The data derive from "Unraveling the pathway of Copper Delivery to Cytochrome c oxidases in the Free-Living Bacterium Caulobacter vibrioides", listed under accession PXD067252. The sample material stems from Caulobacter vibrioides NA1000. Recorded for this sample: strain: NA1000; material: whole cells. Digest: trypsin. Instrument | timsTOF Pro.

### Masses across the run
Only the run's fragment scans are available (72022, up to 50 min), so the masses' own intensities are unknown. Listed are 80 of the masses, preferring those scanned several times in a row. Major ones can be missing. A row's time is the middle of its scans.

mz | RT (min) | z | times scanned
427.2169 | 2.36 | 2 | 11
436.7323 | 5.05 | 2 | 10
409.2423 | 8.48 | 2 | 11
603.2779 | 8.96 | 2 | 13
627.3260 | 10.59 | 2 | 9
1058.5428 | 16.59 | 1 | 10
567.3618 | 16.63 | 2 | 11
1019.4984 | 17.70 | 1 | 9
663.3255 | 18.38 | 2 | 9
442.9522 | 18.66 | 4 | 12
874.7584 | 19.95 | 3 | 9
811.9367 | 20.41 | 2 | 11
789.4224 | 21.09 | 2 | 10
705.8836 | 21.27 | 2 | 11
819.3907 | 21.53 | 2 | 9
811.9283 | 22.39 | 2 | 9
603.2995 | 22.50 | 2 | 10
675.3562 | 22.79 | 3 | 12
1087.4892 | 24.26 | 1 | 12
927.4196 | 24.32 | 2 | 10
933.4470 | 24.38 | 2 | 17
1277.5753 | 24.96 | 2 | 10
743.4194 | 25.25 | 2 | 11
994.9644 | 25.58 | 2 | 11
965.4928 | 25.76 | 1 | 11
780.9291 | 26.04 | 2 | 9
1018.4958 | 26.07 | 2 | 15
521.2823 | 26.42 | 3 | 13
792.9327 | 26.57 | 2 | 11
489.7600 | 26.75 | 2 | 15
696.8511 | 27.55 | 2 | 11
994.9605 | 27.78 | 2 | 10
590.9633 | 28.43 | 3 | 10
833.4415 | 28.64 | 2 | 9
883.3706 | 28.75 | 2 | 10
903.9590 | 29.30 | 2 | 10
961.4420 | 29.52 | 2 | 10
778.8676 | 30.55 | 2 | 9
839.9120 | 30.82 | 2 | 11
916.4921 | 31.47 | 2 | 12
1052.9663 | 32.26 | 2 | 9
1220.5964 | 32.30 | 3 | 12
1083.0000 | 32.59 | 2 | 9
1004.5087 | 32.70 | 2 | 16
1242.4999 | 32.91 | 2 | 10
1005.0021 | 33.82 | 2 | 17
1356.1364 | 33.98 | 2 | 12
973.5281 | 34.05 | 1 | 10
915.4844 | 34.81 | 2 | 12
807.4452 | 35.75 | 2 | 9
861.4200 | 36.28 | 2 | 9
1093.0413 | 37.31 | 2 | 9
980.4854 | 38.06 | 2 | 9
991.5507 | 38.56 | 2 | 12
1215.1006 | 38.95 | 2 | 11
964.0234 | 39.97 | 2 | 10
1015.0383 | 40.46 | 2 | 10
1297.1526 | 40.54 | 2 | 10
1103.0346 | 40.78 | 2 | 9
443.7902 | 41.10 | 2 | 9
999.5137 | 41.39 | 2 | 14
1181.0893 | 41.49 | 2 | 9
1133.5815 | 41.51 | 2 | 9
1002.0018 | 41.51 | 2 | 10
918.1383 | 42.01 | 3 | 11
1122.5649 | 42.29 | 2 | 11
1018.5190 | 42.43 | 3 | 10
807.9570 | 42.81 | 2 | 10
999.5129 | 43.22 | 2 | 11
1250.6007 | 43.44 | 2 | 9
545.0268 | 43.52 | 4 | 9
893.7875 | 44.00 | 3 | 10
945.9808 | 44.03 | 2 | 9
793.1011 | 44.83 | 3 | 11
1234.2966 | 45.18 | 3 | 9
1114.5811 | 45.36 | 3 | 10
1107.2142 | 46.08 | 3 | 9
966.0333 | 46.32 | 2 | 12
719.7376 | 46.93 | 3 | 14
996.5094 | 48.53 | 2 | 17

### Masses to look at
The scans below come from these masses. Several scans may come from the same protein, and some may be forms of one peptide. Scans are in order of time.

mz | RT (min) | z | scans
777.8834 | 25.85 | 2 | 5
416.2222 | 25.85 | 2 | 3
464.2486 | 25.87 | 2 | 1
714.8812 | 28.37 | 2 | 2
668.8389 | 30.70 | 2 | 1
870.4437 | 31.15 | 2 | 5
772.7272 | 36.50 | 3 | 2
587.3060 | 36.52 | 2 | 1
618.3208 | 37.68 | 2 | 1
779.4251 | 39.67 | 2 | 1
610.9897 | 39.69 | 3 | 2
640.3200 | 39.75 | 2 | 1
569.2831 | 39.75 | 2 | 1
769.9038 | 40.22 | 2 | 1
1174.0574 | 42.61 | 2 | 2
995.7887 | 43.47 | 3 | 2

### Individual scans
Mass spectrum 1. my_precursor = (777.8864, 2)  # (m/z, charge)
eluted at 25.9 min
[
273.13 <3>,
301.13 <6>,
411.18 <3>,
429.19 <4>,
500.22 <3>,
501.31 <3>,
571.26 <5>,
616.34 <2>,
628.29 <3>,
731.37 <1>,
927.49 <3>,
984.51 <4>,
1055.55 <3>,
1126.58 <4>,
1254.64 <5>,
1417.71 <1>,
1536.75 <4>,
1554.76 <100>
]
Peptide candidates:
#1 HYQAAGPVDDNVLR: 99%
From: Deoxyhypusine synthase-like protein (CC_0359, Q9AB72)
Peak assignments:
273.13,a2
301.13,b2
411.18,b3-18
429.19,b3
500.22,b4
501.31,y4
571.26,b5
616.34,y5
628.29,b6
731.37,y6
927.49,y8
984.51,y9
1055.55,y10
1126.58,y11
1254.64,y12
1417.71,y13
1554.76,p

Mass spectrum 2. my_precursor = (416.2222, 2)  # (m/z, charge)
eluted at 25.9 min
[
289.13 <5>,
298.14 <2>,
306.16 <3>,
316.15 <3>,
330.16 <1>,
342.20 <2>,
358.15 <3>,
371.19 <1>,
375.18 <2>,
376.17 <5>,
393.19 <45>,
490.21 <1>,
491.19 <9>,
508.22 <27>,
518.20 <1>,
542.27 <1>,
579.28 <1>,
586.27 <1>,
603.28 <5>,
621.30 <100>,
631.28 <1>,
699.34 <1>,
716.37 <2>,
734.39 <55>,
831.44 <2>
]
Peptide candidates:
#1 PIIDSMR: 95%
From: Deoxyhypusine synthase-like protein (CC_0359, Q9AB72)
Peak assignments:
289.13,y2-17
298.14,internal IDS-18
306.16,y2
316.15,internal IDS
342.20,internal IID
375.18,y3-18
376.17,y3-17
393.19,y3
490.21,y4-18
491.19,y4-17
508.22,y4
621.30,y5
716.37,y6-18
734.39,y6
831.44,p

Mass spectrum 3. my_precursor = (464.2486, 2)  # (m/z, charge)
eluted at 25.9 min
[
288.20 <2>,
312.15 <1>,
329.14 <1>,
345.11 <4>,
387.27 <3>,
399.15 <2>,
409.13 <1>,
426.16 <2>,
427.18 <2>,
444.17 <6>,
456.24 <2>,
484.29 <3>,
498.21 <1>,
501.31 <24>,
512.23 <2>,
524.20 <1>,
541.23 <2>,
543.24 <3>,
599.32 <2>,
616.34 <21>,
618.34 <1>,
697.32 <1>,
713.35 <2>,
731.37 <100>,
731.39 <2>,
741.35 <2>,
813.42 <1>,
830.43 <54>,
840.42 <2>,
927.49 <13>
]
Relative to scan 1, this peptide measures about 627.28 Da lighter. Shared peaks include that scan's y4, y5 and y6.
Peptide candidates:
#1 PVDDNVLR: 99%
From: Deoxyhypusine synthase-like protein (CC_0359, Q9AB72)
Peak assignments:
288.20,y2
312.15,b3
329.14,internal DNV
345.11,internal DDN
387.27,y3
427.18,b4
444.17,internal VDDN
484.29,y4-17
501.31,y4
524.20,b5-17
541.23,b5
616.34,y5
731.37,y6
813.42,y7-17
830.43,y7
927.49,p

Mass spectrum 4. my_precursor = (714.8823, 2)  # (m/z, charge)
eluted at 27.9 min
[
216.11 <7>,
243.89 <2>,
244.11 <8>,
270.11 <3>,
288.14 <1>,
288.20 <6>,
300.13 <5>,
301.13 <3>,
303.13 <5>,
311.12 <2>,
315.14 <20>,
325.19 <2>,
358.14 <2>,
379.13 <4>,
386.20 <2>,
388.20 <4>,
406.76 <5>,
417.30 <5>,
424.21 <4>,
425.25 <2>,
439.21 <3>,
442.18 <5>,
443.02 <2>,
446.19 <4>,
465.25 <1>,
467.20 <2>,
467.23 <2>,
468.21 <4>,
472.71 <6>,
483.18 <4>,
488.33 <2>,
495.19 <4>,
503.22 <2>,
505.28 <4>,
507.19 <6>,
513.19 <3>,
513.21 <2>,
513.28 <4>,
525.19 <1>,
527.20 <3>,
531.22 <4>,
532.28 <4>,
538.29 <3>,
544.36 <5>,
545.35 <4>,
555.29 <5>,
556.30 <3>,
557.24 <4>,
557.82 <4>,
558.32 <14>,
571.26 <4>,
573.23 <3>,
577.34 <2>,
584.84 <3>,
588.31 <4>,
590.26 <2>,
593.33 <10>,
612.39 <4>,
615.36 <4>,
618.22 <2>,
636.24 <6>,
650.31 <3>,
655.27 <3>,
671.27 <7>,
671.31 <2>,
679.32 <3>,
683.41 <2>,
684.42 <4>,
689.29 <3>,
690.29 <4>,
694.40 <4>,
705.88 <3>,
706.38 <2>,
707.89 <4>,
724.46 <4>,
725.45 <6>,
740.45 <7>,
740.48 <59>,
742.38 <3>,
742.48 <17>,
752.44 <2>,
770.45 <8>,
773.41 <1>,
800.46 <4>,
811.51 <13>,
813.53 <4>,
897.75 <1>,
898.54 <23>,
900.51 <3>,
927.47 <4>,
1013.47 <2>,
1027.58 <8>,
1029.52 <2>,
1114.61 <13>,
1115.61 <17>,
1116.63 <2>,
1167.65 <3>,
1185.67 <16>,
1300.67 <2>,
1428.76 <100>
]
Peptide candidates:
#1 GWASESAPVGALRK: 99%
From: Acyl-CoA dehydrogenase, short-chain specific (CCNA_02129, A0A0H3C889)
Peak assignments:
216.11,a2
244.11,b2
315.14,b3
325.19,internal APVG
503.22,a5
513.21,b5-18
531.22,b5
544.36,y5
557.82,y11^2+
593.33,y12^2+
671.27,b7-18
689.29,b7
705.88,p-18^2+
706.38,p-17^2+
740.48,y7
811.51,y8
898.54,y9
1013.47,b11
1027.58,y10
1114.61,y11
1115.61,y11 iso1
1167.65,y12-18
1185.67,y12
1428.76,p

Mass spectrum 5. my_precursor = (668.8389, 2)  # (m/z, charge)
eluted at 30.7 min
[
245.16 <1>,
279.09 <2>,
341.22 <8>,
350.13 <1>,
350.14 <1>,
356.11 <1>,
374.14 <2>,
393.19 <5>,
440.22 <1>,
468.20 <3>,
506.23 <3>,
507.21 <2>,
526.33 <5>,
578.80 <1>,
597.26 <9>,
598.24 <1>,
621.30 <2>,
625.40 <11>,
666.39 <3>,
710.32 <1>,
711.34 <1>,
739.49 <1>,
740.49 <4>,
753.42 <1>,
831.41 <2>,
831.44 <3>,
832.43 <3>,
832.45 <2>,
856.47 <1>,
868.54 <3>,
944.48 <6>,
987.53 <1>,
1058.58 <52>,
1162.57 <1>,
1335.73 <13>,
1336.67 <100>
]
Peptide candidates:
#1 YDARPIIDSMR: 99%
From: Deoxyhypusine synthase-like protein (CC_0359, Q9AB72)
Peak assignments:
279.09,b2
350.14,b3
393.19,y3
506.23,b4
578.80,y10-17^2+
621.30,y5
831.44,y7
944.48,b8
987.53,y8
1058.58,y9
1162.57,b10
1336.67,p

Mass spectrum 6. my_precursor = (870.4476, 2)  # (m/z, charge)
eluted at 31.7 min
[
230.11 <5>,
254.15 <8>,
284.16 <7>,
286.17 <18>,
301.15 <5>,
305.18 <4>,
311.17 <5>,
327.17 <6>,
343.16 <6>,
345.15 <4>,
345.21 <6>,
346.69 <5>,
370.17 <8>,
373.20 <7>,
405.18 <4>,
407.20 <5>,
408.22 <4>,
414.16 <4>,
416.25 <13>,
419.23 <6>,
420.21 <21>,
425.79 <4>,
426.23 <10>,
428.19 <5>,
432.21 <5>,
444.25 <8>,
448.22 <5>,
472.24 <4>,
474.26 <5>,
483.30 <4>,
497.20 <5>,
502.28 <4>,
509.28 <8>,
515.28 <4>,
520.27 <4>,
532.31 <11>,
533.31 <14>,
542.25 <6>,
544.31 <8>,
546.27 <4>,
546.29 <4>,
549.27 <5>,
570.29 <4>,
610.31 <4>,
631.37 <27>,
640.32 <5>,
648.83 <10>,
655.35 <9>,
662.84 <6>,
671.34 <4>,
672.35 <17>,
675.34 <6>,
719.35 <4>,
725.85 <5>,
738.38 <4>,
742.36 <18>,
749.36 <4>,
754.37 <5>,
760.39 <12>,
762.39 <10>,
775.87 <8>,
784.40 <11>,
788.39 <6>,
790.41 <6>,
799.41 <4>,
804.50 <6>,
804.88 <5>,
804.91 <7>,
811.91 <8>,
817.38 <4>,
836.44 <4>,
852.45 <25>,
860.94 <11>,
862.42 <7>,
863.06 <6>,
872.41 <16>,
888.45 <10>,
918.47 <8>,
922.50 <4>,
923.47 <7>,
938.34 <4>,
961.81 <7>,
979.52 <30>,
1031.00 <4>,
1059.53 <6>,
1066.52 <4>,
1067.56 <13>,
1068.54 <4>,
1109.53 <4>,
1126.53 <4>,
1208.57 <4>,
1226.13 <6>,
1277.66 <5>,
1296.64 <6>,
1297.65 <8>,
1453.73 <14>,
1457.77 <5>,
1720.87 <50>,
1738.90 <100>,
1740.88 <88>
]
Peptide candidates:
#1 TALSATQSGAGYVLNGTK with an M+1 precursor: 75%
From: Acyl-CoA dehydrogenase, short-chain specific (CCNA_02129, A0A0H3C889), if the peptide is right
Peak assignments:
286.17,b3
301.15,internal ATQ
305.18,y3
373.20,b4
419.23,y4
426.23,b5-18
444.25,b5
515.28,y5-17
532.31,y5
533.31,y5 iso1
631.37,y6
655.35,b7-18
675.34,y14-17^2+
760.39,b8
860.94,p-18^2+
888.45,b10
922.50,y9
979.52,y10
1277.66,y13-18
1453.73,y15
1738.90,p

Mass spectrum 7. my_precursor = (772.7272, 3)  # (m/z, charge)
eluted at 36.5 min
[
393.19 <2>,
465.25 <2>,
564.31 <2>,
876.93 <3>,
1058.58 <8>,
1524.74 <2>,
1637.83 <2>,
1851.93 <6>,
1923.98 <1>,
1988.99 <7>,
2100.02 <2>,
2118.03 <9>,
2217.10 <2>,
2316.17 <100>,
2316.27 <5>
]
Relative to scan 5, the neutral mass is about 979.50 Da heavier. Shared peaks include that scan's y3 and y9. Shifted by that mass: scan 5's b8 to 1923.98 (b17 here).
Peptide candidates:
#1 VVEHVDITSYDARPIIDSMR: 90%
From: Deoxyhypusine synthase-like protein (CC_0359, Q9AB72)
Peak assignments:
393.19,y3
465.25,b4
564.31,b5
876.93,y15^2+
1058.58,y9
1524.74,y13
1637.83,y14
1851.93,y16
1923.98,b17
1988.99,y17
2100.02,y18-18
2118.03,y18
2217.10,y19
2316.17,p

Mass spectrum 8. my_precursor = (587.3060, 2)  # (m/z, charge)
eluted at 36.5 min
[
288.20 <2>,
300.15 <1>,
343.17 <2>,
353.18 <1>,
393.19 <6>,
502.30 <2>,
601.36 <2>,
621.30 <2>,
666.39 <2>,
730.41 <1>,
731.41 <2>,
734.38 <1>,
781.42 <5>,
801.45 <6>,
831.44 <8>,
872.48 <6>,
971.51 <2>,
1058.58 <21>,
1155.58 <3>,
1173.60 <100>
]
Relative to scan 5, this peptide measures about 163.07 Da lighter. Recurring here: scan 5's y3, y5, y7 and y9. Moved by the same mass: scan 5's b4 to 343.17 (b3 here), b8 to 781.42 (b7 here).
Peptide candidates:
#1 DARPIIDSMR: 99%
From: Deoxyhypusine synthase-like protein (CC_0359, Q9AB72)
Peak assignments:
343.17,b3
393.19,y3
621.30,y5
666.39,b6
734.38,y6
781.42,b7
831.44,y7
1058.58,y9
1173.60,p

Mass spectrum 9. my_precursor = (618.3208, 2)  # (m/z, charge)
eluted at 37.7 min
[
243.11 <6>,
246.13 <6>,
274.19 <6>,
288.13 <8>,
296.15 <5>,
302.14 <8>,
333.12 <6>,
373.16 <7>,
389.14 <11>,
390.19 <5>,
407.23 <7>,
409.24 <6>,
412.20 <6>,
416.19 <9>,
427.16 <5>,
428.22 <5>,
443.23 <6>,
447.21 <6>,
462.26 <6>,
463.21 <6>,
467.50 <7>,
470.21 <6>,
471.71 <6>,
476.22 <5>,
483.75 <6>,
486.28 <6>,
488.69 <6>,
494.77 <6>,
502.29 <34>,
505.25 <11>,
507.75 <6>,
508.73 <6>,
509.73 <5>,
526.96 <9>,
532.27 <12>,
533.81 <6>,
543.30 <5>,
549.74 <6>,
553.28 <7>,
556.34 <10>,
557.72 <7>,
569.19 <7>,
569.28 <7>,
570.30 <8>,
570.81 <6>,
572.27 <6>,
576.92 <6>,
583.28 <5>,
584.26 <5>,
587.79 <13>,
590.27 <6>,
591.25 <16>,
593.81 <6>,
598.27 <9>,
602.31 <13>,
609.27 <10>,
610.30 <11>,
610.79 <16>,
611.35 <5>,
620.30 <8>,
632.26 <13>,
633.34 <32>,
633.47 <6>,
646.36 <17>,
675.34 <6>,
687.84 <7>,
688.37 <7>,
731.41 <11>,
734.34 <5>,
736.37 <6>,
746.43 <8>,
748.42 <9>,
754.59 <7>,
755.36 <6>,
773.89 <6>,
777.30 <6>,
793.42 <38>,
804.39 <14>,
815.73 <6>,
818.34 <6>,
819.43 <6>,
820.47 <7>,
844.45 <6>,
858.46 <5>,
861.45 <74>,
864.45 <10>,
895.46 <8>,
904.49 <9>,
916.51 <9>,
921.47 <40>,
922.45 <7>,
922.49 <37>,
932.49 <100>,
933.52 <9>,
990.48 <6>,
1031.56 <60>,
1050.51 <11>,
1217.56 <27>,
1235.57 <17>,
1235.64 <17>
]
Peptide candidates:
#1 KPYLMIDAVAD: 99%
From: Deoxyhypusine synthase-like protein (CC_0359, Q9AB72)
Peak assignments:
502.29,b4
505.25,internal PYLM
543.30,b10-17^2+
633.34,b5
734.34,y7
746.43,b6
861.45,b7
904.49,a8
932.49,b8
1031.56,b9
1235.64,p

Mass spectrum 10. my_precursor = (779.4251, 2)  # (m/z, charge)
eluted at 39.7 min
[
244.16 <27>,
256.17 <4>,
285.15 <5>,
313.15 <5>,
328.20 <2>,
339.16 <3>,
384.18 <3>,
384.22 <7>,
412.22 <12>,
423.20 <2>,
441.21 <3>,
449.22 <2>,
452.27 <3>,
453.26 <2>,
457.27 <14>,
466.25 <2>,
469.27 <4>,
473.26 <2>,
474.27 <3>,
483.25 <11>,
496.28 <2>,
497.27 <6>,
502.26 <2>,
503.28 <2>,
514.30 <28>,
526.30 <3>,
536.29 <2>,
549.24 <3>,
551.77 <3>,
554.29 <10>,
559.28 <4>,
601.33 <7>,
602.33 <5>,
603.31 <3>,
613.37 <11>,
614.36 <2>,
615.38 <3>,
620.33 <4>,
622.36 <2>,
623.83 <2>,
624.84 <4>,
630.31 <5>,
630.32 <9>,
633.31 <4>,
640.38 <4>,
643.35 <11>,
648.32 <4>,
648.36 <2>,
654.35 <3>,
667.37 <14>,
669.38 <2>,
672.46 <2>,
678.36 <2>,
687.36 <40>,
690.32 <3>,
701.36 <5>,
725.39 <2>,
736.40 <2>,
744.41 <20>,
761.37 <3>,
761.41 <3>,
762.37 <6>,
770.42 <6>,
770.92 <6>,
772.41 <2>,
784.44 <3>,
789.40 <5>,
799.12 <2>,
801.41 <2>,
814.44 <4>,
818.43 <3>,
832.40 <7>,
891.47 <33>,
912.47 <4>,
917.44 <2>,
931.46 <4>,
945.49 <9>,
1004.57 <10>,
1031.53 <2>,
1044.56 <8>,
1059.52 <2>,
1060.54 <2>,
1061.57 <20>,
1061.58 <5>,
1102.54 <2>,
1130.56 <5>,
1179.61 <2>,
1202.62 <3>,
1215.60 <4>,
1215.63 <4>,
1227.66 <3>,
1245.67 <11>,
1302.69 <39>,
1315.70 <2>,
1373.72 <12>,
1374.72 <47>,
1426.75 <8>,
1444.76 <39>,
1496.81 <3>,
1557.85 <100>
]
Peptide candidates:
#1 IAAGT(-18.01)TGLFMVGGGVPK: 45%
#2 IAAGTT(-18.01)GLFMVGGGVPK: 45%
Too few site-determining ions to place the modification firmly.
From: Deoxyhypusine synthase-like protein (CC_0359, Q9AB72)
Peak assignments, assuming the first:
244.16,y2
256.17,b3
313.15,internal AGT(-18.01)T
449.22,internal GLFM
457.27,y5
497.27,b6
514.30,y6
536.29,b7-18
554.29,b7
613.37,y7
667.37,b8
678.36,y15-18^2+
687.36,y15^2+
744.41,y8
770.42,p-18^2+
770.92,p-17^2+
814.44,b9
891.47,y9
945.49,b10
1004.57,y10
1044.56,b11
1061.58,y11
1215.63,b14
1227.66,y13-18
1245.67,y13
1302.69,y14
1373.72,y15
1426.75,y16-18
1444.76,y16
1557.85,p

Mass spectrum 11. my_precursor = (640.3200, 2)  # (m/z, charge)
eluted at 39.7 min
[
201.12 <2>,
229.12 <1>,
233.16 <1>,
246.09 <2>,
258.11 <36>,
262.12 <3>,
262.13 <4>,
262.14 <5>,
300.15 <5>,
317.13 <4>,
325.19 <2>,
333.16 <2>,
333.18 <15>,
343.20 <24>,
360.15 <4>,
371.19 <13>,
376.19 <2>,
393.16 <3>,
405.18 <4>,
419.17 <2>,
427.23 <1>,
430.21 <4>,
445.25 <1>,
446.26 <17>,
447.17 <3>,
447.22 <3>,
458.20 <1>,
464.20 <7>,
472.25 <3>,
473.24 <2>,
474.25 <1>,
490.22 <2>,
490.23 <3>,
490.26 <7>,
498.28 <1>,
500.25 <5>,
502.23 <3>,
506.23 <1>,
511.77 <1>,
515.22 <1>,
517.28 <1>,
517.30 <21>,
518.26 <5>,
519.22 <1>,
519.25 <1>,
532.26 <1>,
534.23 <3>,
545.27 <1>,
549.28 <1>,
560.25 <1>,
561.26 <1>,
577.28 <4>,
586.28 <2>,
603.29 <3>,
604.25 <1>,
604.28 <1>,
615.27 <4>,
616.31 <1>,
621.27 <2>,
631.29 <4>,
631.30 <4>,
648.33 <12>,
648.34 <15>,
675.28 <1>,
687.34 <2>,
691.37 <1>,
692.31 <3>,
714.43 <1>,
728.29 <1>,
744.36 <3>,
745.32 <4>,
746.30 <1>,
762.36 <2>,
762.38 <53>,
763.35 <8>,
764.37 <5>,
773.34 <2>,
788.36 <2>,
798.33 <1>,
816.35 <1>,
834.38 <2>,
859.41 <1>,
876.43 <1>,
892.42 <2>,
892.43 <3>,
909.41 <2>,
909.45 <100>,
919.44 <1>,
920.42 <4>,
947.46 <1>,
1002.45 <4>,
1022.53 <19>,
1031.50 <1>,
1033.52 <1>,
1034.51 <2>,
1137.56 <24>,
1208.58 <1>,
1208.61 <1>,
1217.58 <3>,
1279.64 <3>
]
Peptide candidates:
#1 AADIFNMALADK: 99%
From: Deoxyhypusine synthase-like protein (CC_0359, Q9AB72)
Peak assignments:
201.12,internal DI-28
229.12,internal DI
246.09,internal NM
258.11,b3
262.12,internal FN
262.14,y2
300.15,internal ADI
317.13,internal NMA
333.18,y3
343.20,a4
371.19,b4
376.19,internal DIF
393.16,internal FNM
430.21,internal NMAL
446.26,y4
447.22,internal ADIF
464.20,internal FNMA
490.26,a5
500.25,b5-18
511.77,y9^2+
517.30,y5
518.26,b5
615.27,b6-17
648.34,y6
762.38,y7
834.38,b8
909.45,y8
947.46,b9
1022.53,y9
1137.56,y10

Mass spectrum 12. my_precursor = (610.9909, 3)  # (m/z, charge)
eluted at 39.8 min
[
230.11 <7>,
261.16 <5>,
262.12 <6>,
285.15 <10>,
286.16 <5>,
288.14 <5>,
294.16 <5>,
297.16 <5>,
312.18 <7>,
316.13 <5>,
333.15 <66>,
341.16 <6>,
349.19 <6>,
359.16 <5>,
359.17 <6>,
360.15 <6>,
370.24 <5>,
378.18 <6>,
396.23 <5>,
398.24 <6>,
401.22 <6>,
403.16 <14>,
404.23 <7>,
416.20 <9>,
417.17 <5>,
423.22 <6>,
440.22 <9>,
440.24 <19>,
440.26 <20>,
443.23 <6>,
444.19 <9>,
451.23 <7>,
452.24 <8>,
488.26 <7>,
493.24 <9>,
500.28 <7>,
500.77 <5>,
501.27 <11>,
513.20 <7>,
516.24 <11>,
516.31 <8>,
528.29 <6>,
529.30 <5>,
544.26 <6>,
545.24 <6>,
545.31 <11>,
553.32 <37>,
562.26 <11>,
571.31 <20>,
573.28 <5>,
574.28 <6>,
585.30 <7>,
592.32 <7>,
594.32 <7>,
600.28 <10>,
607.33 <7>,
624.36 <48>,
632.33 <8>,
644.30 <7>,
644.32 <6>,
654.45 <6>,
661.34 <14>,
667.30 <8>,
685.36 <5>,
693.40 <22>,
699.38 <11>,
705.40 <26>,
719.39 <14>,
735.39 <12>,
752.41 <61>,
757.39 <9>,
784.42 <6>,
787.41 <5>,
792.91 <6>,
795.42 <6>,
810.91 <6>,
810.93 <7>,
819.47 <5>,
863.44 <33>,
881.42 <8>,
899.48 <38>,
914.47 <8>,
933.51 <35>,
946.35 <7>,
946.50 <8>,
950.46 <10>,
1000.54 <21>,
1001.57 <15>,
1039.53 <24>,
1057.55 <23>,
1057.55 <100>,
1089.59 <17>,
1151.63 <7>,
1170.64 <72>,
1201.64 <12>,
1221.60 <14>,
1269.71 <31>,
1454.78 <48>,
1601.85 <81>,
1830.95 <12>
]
Peptide candidates:
#1 TQFGQVIGTFQALQHR: 99%
From: Acyl-CoA dehydrogenase, short-chain specific (CCNA_02129, A0A0H3C889)
Peak assignments:
230.11,b2
285.15,internal GQV
294.16,y2-18
312.18,y2
333.15,internal QFG
349.19,a3
359.17,b3-18
398.24,internal GQVI
416.20,b4-18
417.17,b4-17
440.24,y3
500.77,y8^2+
544.26,b5-18
545.24,b5-17
553.32,y4
562.26,b5
607.33,y5-17
624.36,y5
644.30,b6-17
661.34,b6
699.38,y12^2+
719.39,y13-17^2+
735.39,y6-17
752.41,y6
757.39,b7-17
792.91,y14-17^2+
899.48,y7
914.47,b9-18
1000.54,y8
1039.53,y9-18
1057.55,y9
1170.64,y10
1269.71,y11
1454.78,y13
1601.85,y14
1830.95,p
Looks chimeric with: MGVDILVMGGTK [z=2] - b3 288.14, b4 403.16, y5 493.24, b5 516.24, y7 705.40, y9 933.51, y11 1089.59

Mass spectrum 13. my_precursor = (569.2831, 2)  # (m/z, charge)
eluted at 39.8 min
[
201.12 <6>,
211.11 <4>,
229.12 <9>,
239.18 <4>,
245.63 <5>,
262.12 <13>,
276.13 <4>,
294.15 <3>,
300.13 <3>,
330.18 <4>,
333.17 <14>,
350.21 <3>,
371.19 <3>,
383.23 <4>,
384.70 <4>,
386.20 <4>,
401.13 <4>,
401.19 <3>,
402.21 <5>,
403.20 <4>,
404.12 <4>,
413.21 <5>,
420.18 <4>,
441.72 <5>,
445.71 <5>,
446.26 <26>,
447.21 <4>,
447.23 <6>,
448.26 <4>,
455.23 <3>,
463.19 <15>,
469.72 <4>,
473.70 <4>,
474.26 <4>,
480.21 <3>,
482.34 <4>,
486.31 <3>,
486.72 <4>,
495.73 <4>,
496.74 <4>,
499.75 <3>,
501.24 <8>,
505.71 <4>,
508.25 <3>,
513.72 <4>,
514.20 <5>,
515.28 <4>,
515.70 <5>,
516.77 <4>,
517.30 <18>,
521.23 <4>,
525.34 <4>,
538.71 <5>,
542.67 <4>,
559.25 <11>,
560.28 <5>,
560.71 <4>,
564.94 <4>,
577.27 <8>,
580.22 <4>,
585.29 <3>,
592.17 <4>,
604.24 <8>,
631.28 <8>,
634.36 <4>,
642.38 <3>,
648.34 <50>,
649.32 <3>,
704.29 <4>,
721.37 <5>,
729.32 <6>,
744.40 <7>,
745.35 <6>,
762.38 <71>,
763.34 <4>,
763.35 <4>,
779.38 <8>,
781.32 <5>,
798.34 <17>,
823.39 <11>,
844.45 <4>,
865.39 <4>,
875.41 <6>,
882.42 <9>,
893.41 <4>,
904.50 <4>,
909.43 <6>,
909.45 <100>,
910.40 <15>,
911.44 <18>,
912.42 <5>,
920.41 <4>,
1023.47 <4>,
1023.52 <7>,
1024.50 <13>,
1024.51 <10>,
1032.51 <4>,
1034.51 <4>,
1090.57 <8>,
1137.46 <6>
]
Relative to scan 11, the neutral mass is about 142.07 Da lighter. Shared peaks include scan 11's y3, y4, y5, y6, y7 and y8. Moved by the same mass: that scan's b4 to 229.12 (b2 here).
Peptide candidates:
#1 DIFNMALADK: 99%
From: Deoxyhypusine synthase-like protein (CC_0359, Q9AB72)
Peak assignments:
201.12,a2
211.11,b2-18
229.12,b2
262.12,internal FN
333.17,y3
371.19,internal ALAD
446.26,y4
455.23,y8^2+
517.30,y5
560.28,p-18^2+
604.24,b5-17
648.34,y6
745.35,y7-17
762.38,y7
909.45,y8

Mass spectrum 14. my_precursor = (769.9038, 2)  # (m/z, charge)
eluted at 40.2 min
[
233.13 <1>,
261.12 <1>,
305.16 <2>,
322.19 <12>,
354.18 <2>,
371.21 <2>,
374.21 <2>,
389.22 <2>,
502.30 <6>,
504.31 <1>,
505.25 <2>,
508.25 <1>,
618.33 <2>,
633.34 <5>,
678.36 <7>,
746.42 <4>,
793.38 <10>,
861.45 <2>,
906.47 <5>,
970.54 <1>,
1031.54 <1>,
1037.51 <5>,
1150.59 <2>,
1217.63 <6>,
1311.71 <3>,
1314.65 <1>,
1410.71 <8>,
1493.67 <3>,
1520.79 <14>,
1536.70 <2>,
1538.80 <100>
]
Compared with scan 9, this peptide measures about 303.17 Da heavier. The peaks in common include that scan's b4, b5, b6, b7 and b9. Shifted by that mass: that scan's y7 to 1037.51 (y9 here).
Peptide candidates:
#1 KPYLMIDAVADFR: 99%
From: Deoxyhypusine synthase-like protein (CC_0359, Q9AB72)
Peak assignments:
305.16,y2-17
322.19,y2
371.21,b3-18
374.21,internal PYL
389.22,b3
502.30,b4
505.25,internal PYLM
508.25,y4
618.33,internal PYLMI
633.34,b5
678.36,y6
746.42,b6
793.38,y7
861.45,b7
906.47,y8
1031.54,b9
1037.51,y9
1150.59,y10
1217.63,b11
1410.71,y12
1538.80,p

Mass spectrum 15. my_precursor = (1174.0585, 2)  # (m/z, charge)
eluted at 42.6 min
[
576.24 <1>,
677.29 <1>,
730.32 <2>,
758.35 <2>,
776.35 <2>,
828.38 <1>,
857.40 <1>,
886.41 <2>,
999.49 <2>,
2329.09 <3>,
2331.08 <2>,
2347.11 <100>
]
Peptide candidates:
#1 NFAQDTVVC(+57.02)AEILGVEADMHK: 90%
From: Deoxyhypusine synthase-like protein (CC_0359, Q9AB72)
Peak assignments:
576.24,b5
677.29,b6
730.32,y6
758.35,b7-18
776.35,b7
857.40,b8-18
886.41,y8
999.49,y9
2347.11,p

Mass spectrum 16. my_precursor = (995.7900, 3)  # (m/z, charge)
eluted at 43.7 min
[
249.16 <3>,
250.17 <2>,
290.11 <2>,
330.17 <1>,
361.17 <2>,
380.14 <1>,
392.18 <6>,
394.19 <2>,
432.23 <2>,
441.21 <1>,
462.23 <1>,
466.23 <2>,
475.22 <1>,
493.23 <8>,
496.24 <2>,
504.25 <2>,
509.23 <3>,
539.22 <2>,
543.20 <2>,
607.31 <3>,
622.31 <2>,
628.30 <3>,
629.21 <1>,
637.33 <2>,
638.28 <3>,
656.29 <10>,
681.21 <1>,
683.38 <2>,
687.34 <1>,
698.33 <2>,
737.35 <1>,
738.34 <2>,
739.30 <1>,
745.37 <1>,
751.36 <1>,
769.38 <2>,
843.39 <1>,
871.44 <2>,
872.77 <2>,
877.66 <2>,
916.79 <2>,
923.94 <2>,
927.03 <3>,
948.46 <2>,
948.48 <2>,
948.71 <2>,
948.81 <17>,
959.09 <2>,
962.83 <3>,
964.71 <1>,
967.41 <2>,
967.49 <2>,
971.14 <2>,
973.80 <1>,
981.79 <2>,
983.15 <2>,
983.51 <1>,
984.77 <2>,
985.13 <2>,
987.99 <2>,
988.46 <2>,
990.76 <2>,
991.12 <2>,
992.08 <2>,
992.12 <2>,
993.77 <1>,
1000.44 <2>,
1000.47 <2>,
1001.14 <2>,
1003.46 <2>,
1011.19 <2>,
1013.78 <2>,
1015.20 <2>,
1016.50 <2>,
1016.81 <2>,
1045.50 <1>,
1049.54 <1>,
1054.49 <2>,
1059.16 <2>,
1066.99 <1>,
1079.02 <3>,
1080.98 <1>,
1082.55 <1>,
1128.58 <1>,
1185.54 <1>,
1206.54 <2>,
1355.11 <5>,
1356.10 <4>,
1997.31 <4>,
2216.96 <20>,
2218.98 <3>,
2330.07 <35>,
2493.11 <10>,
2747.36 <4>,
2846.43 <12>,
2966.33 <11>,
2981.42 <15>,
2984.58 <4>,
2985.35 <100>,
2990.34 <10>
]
Peptide candidates:
#1 IYDTYIDEEELQAC(+57.02)DHTILEIC(+57.02)NK: 90%
From: Deoxyhypusine synthase-like protein (CC_0359, Q9AB72)
Peak assignments:
249.16,a2
392.18,b3
475.22,b4-18
493.23,b4
628.30,a5
638.28,b5-18
656.29,b5
737.35,y12^2+
751.36,b6-18
769.38,b6
1355.11,y22^2+
2216.96,y18
2330.07,y19
2493.11,y20
2985.35,p

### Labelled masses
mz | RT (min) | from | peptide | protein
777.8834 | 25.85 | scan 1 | HYQAAGPVDDNVLR | CC_0359
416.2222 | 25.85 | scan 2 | PIIDSMR | CC_0359
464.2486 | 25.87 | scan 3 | PVDDNVLR | CC_0359
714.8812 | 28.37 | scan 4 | GWASESAPVGALRK | Acyl-CoA dehydrogenase, short-chain specific (A0A0H3C889)
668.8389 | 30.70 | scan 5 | YDARPIIDSMR | CC_0359
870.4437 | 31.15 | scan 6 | TALSATQSGAGYVLNGTK with an M+1 precursor (uncertain) | Acyl-CoA dehydrogenase, short-chain specific (A0A0H3C889), if the peptide is right
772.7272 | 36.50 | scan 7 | VVEHVDITSYDARPIIDSMR | CC_0359
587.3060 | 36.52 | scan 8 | DARPIIDSMR | CC_0359
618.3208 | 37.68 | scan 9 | KPYLMIDAVAD | CC_0359
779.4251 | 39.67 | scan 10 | IAAGT(-18.01)TGLFMVGGGVPK (site uncertain) | CC_0359
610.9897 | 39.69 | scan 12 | TQFGQVIGTFQALQHR | Acyl-CoA dehydrogenase, short-chain specific (A0A0H3C889)
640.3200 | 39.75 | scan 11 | AADIFNMALADK | CC_0359
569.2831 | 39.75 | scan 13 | DIFNMALADK | CC_0359
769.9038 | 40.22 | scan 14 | KPYLMIDAVADFR | CC_0359
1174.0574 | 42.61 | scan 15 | NFAQDTVVC(+57.02)AEILGVEADMHK | CC_0359
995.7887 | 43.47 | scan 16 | IYDTYIDEEELQAC(+57.02)DHTILEIC(+57.02)NK | CC_0359

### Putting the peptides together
- Scans 1, 2, 3, 5, 7, 8, 9, 10, 11, 13, 14, 15 and 16: 13 peptides of Deoxyhypusine synthase-like protein (CC_0359, Q9AB72). These scans cover residues 34-53, 65-76, 129-142, 149-172, 239-251 and 258-295 of its 367 residues.
- Scans 4 and 12: 2 peptides of Acyl-CoA dehydrogenase, short-chain specific (CCNA_02129, A0A0H3C889). These scans cover residues 17-30 and 267-282 of its 377 residues. Scan 6 may belong here too.